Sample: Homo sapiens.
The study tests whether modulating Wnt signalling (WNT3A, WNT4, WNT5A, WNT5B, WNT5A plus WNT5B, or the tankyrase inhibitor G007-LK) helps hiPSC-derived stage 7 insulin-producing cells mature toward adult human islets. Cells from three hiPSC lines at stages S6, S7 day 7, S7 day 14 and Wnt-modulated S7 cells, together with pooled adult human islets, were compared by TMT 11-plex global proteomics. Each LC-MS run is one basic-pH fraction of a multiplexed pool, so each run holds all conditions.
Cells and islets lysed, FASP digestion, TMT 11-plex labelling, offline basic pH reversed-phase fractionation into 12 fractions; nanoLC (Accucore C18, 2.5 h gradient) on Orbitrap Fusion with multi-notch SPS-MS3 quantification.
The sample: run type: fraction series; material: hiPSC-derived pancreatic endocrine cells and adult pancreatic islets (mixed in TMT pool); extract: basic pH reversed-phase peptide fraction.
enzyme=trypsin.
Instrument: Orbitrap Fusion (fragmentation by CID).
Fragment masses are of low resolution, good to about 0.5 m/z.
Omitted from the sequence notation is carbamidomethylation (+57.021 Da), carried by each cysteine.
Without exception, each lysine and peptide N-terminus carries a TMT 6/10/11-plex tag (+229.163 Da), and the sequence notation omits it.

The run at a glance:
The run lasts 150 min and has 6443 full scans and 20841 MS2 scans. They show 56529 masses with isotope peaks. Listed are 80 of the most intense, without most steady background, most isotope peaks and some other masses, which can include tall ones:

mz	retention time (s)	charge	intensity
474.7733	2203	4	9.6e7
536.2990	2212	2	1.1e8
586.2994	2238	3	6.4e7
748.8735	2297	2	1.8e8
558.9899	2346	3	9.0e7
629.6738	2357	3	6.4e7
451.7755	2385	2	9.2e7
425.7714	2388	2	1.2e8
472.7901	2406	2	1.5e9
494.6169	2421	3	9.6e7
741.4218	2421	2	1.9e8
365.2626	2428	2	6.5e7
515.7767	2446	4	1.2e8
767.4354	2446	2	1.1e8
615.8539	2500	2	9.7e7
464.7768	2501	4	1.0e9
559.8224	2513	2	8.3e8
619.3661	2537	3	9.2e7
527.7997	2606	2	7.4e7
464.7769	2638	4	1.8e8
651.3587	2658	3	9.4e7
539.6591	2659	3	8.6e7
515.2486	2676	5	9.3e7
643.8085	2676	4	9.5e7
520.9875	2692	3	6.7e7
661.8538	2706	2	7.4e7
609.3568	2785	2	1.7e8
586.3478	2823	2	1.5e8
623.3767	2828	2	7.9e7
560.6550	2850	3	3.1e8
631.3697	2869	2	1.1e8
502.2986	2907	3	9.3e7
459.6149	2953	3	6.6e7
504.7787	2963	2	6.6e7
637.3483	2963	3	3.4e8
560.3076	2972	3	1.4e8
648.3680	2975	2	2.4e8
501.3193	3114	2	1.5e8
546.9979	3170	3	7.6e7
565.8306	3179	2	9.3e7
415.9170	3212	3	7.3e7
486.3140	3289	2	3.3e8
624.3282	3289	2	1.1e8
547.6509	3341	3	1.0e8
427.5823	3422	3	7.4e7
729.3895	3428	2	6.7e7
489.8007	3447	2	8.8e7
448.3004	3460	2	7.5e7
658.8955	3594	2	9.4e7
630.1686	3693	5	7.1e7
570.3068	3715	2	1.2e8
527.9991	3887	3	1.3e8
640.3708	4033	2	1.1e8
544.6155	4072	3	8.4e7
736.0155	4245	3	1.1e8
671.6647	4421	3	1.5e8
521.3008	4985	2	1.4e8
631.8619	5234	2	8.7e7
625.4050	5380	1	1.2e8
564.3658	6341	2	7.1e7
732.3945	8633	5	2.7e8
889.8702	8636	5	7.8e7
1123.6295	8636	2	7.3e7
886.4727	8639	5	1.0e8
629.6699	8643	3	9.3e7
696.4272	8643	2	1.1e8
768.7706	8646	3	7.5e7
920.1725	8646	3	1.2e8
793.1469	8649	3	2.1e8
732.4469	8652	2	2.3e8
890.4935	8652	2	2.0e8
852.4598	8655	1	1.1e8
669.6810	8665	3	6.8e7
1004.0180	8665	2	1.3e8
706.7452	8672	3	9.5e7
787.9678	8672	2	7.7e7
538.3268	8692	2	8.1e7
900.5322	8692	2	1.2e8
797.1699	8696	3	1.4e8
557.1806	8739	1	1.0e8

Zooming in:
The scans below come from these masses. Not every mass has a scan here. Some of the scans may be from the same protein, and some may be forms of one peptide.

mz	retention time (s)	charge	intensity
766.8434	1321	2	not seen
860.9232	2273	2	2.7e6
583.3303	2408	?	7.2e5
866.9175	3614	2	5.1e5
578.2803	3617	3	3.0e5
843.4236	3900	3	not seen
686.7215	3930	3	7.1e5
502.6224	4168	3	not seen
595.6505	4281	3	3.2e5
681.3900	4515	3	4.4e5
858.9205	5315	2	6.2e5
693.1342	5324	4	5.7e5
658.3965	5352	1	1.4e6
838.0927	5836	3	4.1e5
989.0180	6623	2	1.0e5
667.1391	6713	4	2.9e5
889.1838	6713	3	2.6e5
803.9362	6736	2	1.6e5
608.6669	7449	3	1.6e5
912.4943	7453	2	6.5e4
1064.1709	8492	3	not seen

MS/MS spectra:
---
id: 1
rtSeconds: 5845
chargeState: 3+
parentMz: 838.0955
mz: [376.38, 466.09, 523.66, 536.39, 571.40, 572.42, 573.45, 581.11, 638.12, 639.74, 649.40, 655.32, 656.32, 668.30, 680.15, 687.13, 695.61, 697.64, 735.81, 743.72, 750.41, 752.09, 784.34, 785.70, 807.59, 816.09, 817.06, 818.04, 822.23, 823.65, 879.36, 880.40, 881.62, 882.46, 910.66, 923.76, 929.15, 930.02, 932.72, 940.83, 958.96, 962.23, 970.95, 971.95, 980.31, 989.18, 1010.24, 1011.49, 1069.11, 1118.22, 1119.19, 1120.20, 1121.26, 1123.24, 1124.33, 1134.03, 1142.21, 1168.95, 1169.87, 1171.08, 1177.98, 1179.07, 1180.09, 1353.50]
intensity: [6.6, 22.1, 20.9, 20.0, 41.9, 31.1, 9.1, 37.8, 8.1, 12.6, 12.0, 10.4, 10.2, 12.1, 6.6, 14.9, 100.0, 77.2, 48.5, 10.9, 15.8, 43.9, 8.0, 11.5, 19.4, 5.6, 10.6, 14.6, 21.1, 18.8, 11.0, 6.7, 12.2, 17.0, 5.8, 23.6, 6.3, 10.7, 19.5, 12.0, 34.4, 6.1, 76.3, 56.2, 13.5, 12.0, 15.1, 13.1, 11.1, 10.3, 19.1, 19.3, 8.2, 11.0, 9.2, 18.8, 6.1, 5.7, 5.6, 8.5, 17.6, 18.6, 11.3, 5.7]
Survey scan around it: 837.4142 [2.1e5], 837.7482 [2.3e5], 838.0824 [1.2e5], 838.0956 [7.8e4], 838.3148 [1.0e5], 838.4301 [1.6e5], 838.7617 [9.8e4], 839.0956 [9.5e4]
Assigned peaks:
* 695.61 = b8^2
* 752.09 = b9^2
* 581.11 = b6^2
* 466.09 = b4^2
* 536.39 = y2
* 932.72 = b12^2
* 750.41 = y4
* 989.18 = b13^2
* 649.40 = y3
* 1069.11 = b14^2
* 879.36 = y5
* 638.12 = b7^2
* 880.40 = y5 iso1
* 376.38 = y1
Peptide: NKNDDDNDIMETLCK
Confidence: 0.99

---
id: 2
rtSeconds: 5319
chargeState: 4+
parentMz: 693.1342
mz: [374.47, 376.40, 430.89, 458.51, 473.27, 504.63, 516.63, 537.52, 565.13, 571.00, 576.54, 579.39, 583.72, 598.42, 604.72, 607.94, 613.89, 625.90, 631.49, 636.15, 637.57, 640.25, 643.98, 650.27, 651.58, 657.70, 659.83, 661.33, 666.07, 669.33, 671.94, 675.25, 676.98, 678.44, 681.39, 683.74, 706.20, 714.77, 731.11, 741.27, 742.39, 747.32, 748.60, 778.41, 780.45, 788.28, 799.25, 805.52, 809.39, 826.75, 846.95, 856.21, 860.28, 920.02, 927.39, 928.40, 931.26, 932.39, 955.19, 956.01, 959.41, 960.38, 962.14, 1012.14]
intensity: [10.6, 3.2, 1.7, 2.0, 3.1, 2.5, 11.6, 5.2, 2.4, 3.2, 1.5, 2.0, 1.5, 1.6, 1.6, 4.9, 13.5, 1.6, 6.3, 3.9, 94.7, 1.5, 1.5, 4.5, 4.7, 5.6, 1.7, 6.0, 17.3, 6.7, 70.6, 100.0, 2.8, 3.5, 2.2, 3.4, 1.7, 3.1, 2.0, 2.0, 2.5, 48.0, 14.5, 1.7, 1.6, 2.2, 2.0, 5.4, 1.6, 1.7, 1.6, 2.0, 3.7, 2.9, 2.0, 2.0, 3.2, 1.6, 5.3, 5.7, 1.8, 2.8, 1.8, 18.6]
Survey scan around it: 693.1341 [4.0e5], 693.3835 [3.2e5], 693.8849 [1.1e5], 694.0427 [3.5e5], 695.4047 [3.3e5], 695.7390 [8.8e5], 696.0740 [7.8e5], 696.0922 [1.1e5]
Assigned peaks:
* 675.25 = b14^3
* 637.57 = b13^3
* 747.32 = y7
* 1012.14 = b14^2
* 613.89 = b12^3
* 374.47 = y7^2
* 805.52 = b10^2
* 650.27 = y6
* 920.02 = b12^2
* 579.39 = y5
Peptide: HGYEKPTPIQTQAIPAIM(+15.99)SGR
Confidence: 0.99

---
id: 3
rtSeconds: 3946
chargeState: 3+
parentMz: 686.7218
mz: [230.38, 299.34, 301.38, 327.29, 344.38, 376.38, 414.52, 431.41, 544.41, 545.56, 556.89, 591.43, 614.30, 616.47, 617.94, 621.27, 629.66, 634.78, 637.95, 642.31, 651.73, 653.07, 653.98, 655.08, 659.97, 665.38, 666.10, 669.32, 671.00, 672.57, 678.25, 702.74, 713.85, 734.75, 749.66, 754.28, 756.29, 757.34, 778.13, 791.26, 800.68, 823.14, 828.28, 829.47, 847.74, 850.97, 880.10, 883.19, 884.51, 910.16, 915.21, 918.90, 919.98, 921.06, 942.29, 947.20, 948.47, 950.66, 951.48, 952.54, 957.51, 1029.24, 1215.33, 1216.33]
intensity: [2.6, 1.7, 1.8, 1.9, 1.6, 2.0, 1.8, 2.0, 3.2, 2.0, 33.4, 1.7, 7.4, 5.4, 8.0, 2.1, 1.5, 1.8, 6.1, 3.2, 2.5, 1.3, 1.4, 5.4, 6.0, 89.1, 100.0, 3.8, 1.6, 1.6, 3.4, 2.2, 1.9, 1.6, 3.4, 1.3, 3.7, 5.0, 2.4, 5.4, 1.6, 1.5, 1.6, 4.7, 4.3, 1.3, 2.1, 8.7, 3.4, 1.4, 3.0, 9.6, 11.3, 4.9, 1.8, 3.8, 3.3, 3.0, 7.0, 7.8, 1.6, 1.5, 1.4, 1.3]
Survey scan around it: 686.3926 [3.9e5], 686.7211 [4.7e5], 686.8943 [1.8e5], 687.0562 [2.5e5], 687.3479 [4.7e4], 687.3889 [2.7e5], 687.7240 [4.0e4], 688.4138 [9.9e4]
Assigned peaks:
* 749.66 = y9^2
* 778.13 = b10^2
Peptide: ALM(+15.99)AAEDKYSQK
Confidence: 0.90

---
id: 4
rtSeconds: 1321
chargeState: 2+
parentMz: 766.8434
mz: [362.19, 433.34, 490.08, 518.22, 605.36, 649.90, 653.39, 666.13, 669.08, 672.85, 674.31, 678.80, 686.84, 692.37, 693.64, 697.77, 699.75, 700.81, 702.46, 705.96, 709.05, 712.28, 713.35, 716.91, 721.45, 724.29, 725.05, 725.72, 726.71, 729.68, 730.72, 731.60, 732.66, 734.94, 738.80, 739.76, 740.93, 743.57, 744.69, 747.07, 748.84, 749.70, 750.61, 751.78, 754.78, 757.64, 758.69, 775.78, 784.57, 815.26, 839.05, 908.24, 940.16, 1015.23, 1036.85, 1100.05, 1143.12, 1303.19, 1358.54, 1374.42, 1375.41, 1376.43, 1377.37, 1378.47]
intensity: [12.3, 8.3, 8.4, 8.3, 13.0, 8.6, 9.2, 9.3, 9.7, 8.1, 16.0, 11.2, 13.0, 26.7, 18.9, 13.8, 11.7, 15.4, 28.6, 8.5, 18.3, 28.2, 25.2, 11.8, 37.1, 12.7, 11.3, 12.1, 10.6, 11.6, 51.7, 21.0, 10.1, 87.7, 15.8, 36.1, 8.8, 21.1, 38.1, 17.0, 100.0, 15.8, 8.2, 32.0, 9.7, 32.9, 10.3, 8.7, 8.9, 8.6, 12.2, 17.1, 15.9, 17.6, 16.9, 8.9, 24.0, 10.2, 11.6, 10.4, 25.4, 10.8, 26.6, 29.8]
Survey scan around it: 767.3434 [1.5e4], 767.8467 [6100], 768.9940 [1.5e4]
Assigned peaks:
* 757.64 = precursor-18^2
* 692.37 = b5
* 1015.23 = y9
* 674.31 = b5-18
* 940.16 = b7
* 605.36 = b4
* 362.19 = a1
* 1358.54 = b11
* 490.08 = a3
* 518.22 = b3
Peptide: CGASSFTCSNGR
Confidence: 0.90

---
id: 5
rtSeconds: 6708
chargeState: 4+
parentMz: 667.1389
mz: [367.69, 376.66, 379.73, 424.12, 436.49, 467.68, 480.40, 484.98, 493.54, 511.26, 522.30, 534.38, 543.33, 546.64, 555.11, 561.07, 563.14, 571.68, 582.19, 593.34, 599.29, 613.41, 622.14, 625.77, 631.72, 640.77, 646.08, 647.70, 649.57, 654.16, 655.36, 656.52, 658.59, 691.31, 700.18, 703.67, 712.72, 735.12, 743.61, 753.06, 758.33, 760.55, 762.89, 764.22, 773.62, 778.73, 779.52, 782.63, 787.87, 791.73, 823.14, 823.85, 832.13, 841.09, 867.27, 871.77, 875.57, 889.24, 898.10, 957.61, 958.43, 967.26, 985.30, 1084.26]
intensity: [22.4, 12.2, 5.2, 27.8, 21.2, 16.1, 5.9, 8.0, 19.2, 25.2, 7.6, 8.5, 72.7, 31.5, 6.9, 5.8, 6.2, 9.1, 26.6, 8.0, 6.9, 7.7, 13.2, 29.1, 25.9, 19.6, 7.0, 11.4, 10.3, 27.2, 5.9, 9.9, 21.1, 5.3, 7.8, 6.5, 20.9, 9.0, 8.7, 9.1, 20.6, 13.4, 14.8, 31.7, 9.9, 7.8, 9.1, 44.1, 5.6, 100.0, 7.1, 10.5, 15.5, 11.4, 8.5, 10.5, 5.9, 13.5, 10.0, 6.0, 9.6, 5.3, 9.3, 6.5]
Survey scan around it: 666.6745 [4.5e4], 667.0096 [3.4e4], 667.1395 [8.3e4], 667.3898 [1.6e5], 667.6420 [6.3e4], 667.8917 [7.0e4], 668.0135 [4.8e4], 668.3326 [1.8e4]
Assigned peaks:
* 791.73 = y12^2
* 543.33 = b3
* 782.63 = y12-18^2
* 546.64 = y6^2
* 712.72 = y10^2
* 758.33 = b5
* 762.89 = y11^2
* 622.14 = b10^2
* 841.09 = y13^2
* 898.10 = y14^2
* 656.52 = b11-18^2
* 743.61 = b13-18^2
* 867.27 = b16^2
* 787.87 = b14^2
Peptide: ELATNLNVGTSSSAASSLKK
Confidence: 0.99

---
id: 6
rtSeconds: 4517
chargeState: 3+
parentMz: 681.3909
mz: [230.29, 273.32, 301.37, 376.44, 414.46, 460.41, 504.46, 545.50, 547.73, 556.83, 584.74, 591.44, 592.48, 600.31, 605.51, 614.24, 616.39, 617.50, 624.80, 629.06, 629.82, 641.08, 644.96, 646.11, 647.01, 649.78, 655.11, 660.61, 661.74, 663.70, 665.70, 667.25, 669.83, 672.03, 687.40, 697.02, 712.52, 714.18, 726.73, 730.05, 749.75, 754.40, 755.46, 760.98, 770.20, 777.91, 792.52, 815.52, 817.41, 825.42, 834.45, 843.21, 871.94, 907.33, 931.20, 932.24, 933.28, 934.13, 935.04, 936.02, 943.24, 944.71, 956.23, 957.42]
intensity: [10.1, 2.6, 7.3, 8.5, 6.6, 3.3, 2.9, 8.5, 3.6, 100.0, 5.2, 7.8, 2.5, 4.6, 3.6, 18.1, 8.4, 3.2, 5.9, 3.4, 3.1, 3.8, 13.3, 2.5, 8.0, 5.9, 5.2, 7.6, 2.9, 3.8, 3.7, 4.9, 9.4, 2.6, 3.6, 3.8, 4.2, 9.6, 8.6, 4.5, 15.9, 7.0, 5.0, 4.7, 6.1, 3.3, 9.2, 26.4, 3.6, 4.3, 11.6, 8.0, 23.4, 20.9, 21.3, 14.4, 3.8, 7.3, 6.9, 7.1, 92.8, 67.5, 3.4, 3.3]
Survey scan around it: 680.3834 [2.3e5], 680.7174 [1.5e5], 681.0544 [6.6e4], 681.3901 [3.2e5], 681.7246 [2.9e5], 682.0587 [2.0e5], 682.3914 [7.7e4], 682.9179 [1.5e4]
Assigned peaks:
* 556.83 = y5^2
* 871.94 = y11^2
* 614.24 = y6^2
* 749.75 = y9^2
* 644.96 = b8^2
* 714.18 = y8^2
* 726.73 = b9^2
* 545.50 = b3
* 376.44 = y1
* 616.39 = b4
* 591.44 = y3
* 301.37 = b1
* 754.40 = y4
* 414.46 = b2
* 687.40 = b5
* 617.50 = b4 iso1
* 504.46 = y2
* 592.48 = y3 iso1
Peptide: ALMAAEDKYSQK
Confidence: 0.99

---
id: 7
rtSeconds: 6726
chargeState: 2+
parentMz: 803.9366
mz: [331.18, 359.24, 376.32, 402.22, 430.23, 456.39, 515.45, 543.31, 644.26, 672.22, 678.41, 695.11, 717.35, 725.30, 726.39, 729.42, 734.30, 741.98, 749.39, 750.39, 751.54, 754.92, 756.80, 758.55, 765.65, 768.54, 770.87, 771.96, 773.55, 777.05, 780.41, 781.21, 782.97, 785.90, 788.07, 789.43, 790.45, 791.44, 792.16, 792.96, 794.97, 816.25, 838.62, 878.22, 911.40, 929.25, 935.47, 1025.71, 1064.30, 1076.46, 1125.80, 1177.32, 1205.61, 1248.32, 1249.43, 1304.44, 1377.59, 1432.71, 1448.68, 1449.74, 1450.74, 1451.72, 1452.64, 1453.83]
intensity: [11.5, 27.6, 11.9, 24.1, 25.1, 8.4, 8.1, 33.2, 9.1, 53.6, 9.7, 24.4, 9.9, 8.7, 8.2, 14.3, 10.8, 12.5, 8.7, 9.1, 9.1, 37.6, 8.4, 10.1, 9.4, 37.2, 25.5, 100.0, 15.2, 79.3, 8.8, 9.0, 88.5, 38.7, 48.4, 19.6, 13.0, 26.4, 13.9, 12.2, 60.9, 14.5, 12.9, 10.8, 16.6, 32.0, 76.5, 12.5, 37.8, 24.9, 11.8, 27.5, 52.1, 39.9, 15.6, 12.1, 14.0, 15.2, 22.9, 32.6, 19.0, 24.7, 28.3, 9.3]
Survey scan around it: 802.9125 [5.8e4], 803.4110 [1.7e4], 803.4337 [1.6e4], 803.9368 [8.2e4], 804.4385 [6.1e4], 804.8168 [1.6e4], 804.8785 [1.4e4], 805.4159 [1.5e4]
Assigned peaks:
* 935.47 = y8
* 794.97 = precursor-18^2
* 672.22 = b4
* 1205.61 = b9
* 1248.32 = y11
* 1064.30 = y9
* 543.31 = b3
* 929.25 = b7
* 359.24 = b1
* 791.44 = y6
* 430.23 = b2
* 1076.46 = b8
* 402.22 = y3 or a2
* 911.40 = b7-18
* 1249.43 = y11 iso1
* 1432.71 = b11
* 816.25 = b6
* 729.42 = b5
* 1304.44 = b10
* 331.18 = a1
* 878.22 = y7
* 678.41 = y5
* 644.26 = a4
* 515.45 = a3
Peptide: EALEGSLFEVQR
Confidence: 0.99

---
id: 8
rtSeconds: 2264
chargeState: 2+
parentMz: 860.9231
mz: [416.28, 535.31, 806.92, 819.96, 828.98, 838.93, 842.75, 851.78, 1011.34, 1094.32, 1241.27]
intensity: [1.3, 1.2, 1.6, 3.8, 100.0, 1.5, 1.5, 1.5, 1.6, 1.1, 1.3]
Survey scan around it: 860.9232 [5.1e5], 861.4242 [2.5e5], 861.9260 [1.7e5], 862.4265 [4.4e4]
Assigned peaks:
* 416.28 = b2
* 535.31 = a3
Peptide: SVFM(+15.99)SSTTSASGTGR
Confidence: 0.60

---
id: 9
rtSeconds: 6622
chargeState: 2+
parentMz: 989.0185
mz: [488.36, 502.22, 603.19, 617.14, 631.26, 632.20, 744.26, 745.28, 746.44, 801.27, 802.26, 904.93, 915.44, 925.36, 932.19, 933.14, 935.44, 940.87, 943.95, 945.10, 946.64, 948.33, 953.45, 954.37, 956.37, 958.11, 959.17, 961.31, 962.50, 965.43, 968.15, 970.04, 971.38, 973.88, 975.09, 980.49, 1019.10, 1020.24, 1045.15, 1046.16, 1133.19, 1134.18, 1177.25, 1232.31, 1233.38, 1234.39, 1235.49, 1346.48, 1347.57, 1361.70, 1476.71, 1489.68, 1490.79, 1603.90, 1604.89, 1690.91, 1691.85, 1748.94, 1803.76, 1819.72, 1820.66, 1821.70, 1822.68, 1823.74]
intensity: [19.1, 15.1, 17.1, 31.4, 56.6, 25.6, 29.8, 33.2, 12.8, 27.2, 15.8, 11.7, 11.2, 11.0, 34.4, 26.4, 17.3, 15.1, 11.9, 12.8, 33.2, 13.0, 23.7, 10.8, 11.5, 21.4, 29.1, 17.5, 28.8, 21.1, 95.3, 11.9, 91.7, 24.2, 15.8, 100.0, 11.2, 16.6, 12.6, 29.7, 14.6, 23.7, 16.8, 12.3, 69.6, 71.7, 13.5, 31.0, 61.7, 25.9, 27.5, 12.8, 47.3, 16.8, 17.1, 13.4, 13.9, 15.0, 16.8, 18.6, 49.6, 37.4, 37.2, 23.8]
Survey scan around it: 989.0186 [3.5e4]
Assigned peaks:
* 1233.38 = y11
* 631.26 = b4
* 932.19 = b7
* 745.28 = y6
* 617.14 = y5
* 1346.48 = y12
* 744.26 = b5
* 801.27 = b6
* 632.20 = b4 iso1
* 488.36 = y4
* 603.19 = a4
* 802.26 = b6 iso1
* 502.22 = b3
* 1133.19 = b9
* 1691.85 = y15 iso1
* 1690.91 = y15
* 1489.68 = b12
* 746.44 = y6 iso1
* 1045.15 = y9
* 1232.31 = b10
* 915.44 = b7-17
Peptide: GSQELGMSNVQELSLR
Confidence: 0.99

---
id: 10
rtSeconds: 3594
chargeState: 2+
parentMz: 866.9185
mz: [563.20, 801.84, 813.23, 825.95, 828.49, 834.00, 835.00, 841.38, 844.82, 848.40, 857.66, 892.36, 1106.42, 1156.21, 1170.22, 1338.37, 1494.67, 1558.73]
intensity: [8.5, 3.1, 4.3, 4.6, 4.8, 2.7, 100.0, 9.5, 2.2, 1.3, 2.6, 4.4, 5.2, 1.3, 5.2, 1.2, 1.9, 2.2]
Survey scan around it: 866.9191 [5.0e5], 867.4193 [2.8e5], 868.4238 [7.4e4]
Assigned peaks:
* 841.38 = y7
* 563.20 = y5
* 892.36 = b6
* 857.66 = precursor-18^2
* 1558.73 = b12
Peptide: TVM(+15.99)SLDYDSVSDR
Confidence: 0.90

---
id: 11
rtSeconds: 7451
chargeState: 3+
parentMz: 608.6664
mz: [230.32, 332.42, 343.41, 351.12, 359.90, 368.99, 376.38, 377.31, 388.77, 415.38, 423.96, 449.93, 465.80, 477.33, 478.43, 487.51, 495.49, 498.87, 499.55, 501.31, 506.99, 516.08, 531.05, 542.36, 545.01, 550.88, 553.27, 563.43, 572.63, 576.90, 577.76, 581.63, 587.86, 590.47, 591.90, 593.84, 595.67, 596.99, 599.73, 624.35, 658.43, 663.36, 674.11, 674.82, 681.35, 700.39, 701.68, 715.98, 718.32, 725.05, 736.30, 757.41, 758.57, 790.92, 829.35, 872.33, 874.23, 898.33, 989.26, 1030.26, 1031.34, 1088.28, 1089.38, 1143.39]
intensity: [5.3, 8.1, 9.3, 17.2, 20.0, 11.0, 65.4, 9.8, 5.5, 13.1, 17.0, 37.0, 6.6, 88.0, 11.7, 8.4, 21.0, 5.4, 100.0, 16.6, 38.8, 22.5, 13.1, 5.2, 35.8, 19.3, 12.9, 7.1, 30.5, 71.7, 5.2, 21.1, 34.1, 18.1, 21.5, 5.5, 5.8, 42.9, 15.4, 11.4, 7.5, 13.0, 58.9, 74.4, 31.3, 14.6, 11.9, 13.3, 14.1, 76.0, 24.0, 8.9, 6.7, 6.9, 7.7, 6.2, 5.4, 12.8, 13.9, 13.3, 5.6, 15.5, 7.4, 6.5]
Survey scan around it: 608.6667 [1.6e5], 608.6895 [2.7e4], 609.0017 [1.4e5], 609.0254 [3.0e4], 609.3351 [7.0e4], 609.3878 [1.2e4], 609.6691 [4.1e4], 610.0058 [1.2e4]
Assigned peaks:
* 477.33 = y2
* 725.05 = b10^2
* 674.82 = b9^2
* 376.38 = y1
* 545.01 = b7^2
* 736.30 = y4
* 495.49 = b6^2
* 700.39 = b4
* 718.32 = y4-18
* 715.98 = b10-18^2
* 415.38 = b5^2
* 553.27 = b3
* 478.43 = y2 iso1
* 368.99 = y4^2
* 377.31 = y1 iso1
* 343.41 = b1
* 829.35 = b5
Peptide: LPLM(+15.99)ECVQMTK
Confidence: 0.99

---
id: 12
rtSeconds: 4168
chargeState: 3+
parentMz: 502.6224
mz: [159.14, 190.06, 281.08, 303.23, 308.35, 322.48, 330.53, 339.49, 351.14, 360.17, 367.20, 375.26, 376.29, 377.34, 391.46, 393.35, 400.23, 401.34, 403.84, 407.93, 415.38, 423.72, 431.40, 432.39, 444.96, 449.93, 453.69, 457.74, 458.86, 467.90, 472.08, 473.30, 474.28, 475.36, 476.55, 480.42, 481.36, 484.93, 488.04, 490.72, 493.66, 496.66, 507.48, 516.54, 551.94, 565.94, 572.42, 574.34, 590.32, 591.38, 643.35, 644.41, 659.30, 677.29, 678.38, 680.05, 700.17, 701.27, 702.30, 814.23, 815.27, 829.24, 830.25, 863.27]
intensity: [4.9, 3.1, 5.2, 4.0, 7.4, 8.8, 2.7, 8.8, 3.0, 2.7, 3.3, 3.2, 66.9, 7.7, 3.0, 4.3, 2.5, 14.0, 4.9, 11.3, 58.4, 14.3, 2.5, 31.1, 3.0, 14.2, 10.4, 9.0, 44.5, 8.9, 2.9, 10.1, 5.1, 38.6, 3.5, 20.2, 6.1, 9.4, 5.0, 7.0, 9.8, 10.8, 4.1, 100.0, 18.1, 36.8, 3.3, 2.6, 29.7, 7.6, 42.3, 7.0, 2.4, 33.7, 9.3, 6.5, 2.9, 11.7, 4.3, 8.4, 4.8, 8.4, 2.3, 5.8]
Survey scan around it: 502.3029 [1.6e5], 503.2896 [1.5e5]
Assigned peaks:
* 516.54 = b6^2
* 376.29 = y1
* 415.38 = b4^2
* 458.86 = b5^2
* 643.35 = b3
* 475.36 = y2
* 565.94 = b7^2
* 677.29 = y4
* 432.39 = y5^2
* 590.32 = y3
* 480.42 = b2
* 423.72 = y5-17^2 or y5-18^2
* 449.93 = b5-18^2
* 496.66 = precursor-18^3
* 678.38 = y4 iso1
* 339.49 = y4^2
* 322.48 = b3^2
* 377.34 = y1 iso1
* 591.38 = y3 iso1
* 644.41 = b3 iso1
* 481.36 = b2 iso1
* 159.14 = Imm-W
* 476.55 = y2 iso1
* 367.20 = b1
* 572.42 = y3-18
Peptide: HIYWSDVK
Confidence: 0.99

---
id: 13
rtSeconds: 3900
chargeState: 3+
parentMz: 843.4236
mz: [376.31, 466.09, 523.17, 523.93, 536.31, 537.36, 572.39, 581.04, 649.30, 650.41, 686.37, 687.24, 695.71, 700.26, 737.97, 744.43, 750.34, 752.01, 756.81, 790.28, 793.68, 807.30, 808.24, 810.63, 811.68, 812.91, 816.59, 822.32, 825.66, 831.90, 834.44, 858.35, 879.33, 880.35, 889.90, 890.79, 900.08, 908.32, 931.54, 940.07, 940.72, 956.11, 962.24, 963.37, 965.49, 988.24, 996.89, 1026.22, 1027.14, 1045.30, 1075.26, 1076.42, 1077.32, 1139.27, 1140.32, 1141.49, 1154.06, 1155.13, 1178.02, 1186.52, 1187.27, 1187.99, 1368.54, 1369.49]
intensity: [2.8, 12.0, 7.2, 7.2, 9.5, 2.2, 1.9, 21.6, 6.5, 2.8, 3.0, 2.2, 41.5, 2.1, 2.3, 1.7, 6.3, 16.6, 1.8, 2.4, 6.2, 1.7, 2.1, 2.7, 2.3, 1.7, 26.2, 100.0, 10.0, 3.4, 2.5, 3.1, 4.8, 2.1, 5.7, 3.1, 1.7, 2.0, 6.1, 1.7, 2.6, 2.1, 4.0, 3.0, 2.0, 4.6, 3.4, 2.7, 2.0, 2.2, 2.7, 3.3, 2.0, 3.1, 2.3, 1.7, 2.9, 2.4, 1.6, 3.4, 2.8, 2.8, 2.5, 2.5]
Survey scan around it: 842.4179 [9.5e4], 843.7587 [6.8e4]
Compared with scan 1, this peptide measures about 15.98 Da heavier. The peaks in common include scan 1's b6^2, b8^2, b9^2, y1, y2, y3, y4 and y5. Shifted by that mass, divided by the ion's charge: that scan's b13^2 to 996.89.
Assigned peaks:
* 695.71 = b8^2
* 816.59 = b10-18^2
* 581.04 = b6^2
* 752.01 = b9^2
* 466.09 = b4^2
* 825.66 = b10^2
* 536.31 = y2
* 649.30 = y3
* 750.34 = y4
* 889.90 = b11^2
* 879.33 = y5
* 996.89 = b13^2
* 650.41 = y3 iso1
* 376.31 = y1
* 1369.49 = y9 iso1
* 1368.54 = y9
* 537.36 = y2 iso1
* 880.35 = y5 iso1
Peptide: NKNDDDNDIM(+15.99)ETLCK
Confidence: 0.99

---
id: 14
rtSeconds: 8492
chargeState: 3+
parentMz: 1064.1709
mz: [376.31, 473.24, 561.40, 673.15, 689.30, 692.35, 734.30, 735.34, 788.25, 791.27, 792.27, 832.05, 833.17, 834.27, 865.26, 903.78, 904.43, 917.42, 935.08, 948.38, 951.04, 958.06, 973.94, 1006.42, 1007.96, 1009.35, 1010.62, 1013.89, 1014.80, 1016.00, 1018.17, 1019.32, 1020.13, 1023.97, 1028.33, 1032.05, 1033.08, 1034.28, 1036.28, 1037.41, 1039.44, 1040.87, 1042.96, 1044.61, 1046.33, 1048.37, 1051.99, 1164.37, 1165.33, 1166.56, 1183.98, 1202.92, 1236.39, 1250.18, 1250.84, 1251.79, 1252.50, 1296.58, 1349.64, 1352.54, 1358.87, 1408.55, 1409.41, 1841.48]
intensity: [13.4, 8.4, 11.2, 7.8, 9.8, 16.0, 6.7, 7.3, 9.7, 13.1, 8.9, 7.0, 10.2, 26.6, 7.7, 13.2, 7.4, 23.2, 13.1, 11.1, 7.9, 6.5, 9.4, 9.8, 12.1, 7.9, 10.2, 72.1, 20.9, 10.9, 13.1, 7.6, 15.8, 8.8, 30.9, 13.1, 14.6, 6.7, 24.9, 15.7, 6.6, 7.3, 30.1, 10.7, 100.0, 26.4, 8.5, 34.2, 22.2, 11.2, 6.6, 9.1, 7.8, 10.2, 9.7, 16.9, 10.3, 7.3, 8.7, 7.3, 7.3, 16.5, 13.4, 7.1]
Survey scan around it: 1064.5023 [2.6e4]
Assigned peaks:
* 1013.89 = b15^2
* 1164.37 = y8
* 917.42 = b6-17
* 1165.33 = y8 iso1
* 1408.55 = b22^2
* 692.35 = y4
* 376.31 = y1
* 791.27 = y5
* 561.40 = y3
* 1250.18 = b19^2
* 833.17 = b5
* 1349.64 = y10
* 673.15 = b4
* 865.26 = b12^2
* 904.43 = y6
* 1352.54 = b9
* 1841.48 = b13
Peptide: DSLQCTCEEM(+15.99)NDINAPYLVMGQK
Confidence: 0.90

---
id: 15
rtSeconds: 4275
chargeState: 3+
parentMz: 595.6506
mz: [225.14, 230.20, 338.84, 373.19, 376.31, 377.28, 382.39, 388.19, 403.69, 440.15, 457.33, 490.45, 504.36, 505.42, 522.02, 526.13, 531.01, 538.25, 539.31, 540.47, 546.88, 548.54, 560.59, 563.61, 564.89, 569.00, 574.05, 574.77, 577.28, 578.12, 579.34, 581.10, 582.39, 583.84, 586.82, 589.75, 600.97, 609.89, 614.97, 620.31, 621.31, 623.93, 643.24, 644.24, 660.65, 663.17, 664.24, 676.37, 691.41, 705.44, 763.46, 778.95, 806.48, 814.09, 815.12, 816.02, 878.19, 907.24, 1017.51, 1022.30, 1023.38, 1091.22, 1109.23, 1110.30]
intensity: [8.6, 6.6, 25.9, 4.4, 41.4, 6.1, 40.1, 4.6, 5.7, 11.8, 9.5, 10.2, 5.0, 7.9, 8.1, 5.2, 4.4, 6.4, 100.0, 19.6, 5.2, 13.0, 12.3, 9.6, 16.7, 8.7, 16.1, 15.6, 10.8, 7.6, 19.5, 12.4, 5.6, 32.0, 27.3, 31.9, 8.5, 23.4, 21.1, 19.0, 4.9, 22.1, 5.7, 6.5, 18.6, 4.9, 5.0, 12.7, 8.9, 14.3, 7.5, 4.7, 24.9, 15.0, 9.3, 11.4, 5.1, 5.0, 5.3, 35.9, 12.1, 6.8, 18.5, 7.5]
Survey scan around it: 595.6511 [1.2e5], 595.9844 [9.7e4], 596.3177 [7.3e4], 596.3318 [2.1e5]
Assigned peaks:
* 539.31 = y2
* 376.31 = y1
* 382.39 = y4^2
* 1022.30 = b6
* 589.75 = precursor-18^3
* 338.84 = y3^2
* 806.48 = b4
* 623.93 = b8^2
* 614.97 = b8-18^2
* 540.47 = y2 iso1
* 620.31 = b3
* 705.44 = b9^2
* 676.37 = y3
* 1023.38 = b6 iso1
* 440.15 = b2-17 or y5^2
* 490.45 = y6^2
* 457.33 = b2
* 763.46 = y4
* 377.28 = y1 iso1
* 621.31 = b3 iso1
Peptide: NLYWTDSHYK
Confidence: 0.99

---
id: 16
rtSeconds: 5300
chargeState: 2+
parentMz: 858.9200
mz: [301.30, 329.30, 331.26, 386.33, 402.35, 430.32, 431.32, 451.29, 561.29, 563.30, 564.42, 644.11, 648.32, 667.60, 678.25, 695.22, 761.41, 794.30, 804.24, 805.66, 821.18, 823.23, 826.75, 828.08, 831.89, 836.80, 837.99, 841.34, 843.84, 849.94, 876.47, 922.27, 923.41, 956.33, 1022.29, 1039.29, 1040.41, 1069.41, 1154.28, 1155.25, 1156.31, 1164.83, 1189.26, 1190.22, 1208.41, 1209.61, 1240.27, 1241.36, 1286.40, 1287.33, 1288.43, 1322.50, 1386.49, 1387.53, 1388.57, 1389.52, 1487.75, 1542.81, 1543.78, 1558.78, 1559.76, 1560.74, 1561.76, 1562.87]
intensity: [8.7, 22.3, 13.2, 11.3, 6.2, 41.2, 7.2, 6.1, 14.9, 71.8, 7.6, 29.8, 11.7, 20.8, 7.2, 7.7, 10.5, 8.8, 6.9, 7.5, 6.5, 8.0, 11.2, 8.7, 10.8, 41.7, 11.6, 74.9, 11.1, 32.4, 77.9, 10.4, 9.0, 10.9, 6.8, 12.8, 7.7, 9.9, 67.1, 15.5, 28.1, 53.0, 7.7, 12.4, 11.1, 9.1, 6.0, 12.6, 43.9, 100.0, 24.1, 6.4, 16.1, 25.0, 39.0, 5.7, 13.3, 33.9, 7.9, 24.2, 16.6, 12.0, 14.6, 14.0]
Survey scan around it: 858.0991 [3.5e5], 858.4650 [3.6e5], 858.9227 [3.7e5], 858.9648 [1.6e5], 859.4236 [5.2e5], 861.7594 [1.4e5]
Relative to scan 10, the neutral mass is about 16.00 Da lighter. Recurring here: scan 10's y5 and y7. Moved by the same mass: that scan's b6 to 876.47, b12 to 1542.81.
Assigned peaks:
* 1287.33 = y11
* 876.47 = b6
* 841.34 = y7
* 563.30 = y5
* 1154.28 = b8
* 430.32 = b2
* 1542.81 = b12
* 849.94 = precursor-18^2
* 644.11 = y11^2
* 1156.31 = y10
* 1288.43 = y11 iso1
* 1386.49 = y12
* 1155.25 = b8 iso1
* 561.29 = b3
* 331.26 = b1
* 1039.29 = b7
* 1241.36 = b9
* 648.32 = b4
* 956.33 = y8
* 761.41 = b5
* 1069.41 = y9
* 823.23 = y7-18
* 1543.78 = b12 iso1
* 1040.41 = b7 iso1
* 564.42 = y5 iso1
* 431.32 = b2 iso1
* 678.25 = y6
* 1322.50 = b10-18
* 402.35 = a2
Peptide: TVMSLDYDSVSDR
Confidence: 0.99

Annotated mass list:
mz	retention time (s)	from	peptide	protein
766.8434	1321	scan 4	CGASSFTCSNGR	LRP2
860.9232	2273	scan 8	SVFM(+15.99)SSTTSASGTGR (uncertain)	UFL1, if the peptide is right
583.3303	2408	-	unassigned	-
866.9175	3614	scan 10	TVM(+15.99)SLDYDSVSDR	LRP2
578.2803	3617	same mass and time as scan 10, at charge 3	TVM(+15.99)SLDYDSVSDR	LRP2
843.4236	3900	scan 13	NKNDDDNDIM(+15.99)ETLCK	SFRP2
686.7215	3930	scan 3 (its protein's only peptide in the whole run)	ALM(+15.99)AAEDKYSQK	TPM1 (or a close relative) (rests on one peptide)
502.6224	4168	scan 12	HIYWSDVK	LRP2
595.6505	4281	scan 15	NLYWTDSHYK	LRP2
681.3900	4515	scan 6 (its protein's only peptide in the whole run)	ALMAAEDKYSQK	TPM1 (or a close relative) (rests on one peptide)
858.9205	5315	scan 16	TVMSLDYDSVSDR	LRP2
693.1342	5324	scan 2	HGYEKPTPIQTQAIPAIM(+15.99)SGR	DDX46
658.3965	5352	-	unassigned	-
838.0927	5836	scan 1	NKNDDDNDIMETLCK	SFRP2
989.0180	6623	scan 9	GSQELGMSNVQELSLR	ARFGEF1
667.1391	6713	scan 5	ELATNLNVGTSSSAASSLKK	ARID1A (or a close relative)
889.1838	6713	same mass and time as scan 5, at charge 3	ELATNLNVGTSSSAASSLKK	ARID1A (or a close relative)
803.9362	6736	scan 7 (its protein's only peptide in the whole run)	EALEGSLFEVQR	CROCC (rests on one peptide)
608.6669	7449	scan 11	LPLM(+15.99)ECVQMTK	PFKL
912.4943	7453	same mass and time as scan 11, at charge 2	LPLM(+15.99)ECVQMTK	PFKL
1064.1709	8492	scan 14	DSLQCTCEEM(+15.99)NDINAPYLVMGQK	SFRP2

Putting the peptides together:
- Scans 1, 13 and 14: 2 peptides of Secreted frizzled-related protein 2 (SFRP2, Q96HF1). These scans cover residues 177-191 and 241-263 of its 295 residues.
- Scans 4, 10, 12, 15 and 16: 4 peptides of Low-density lipoprotein receptor-related protein 2 (LRP2, P98164). These scans cover residues 797-806, 2420-2432, 2700-2711 and 4155-4162 of its 4655 residues.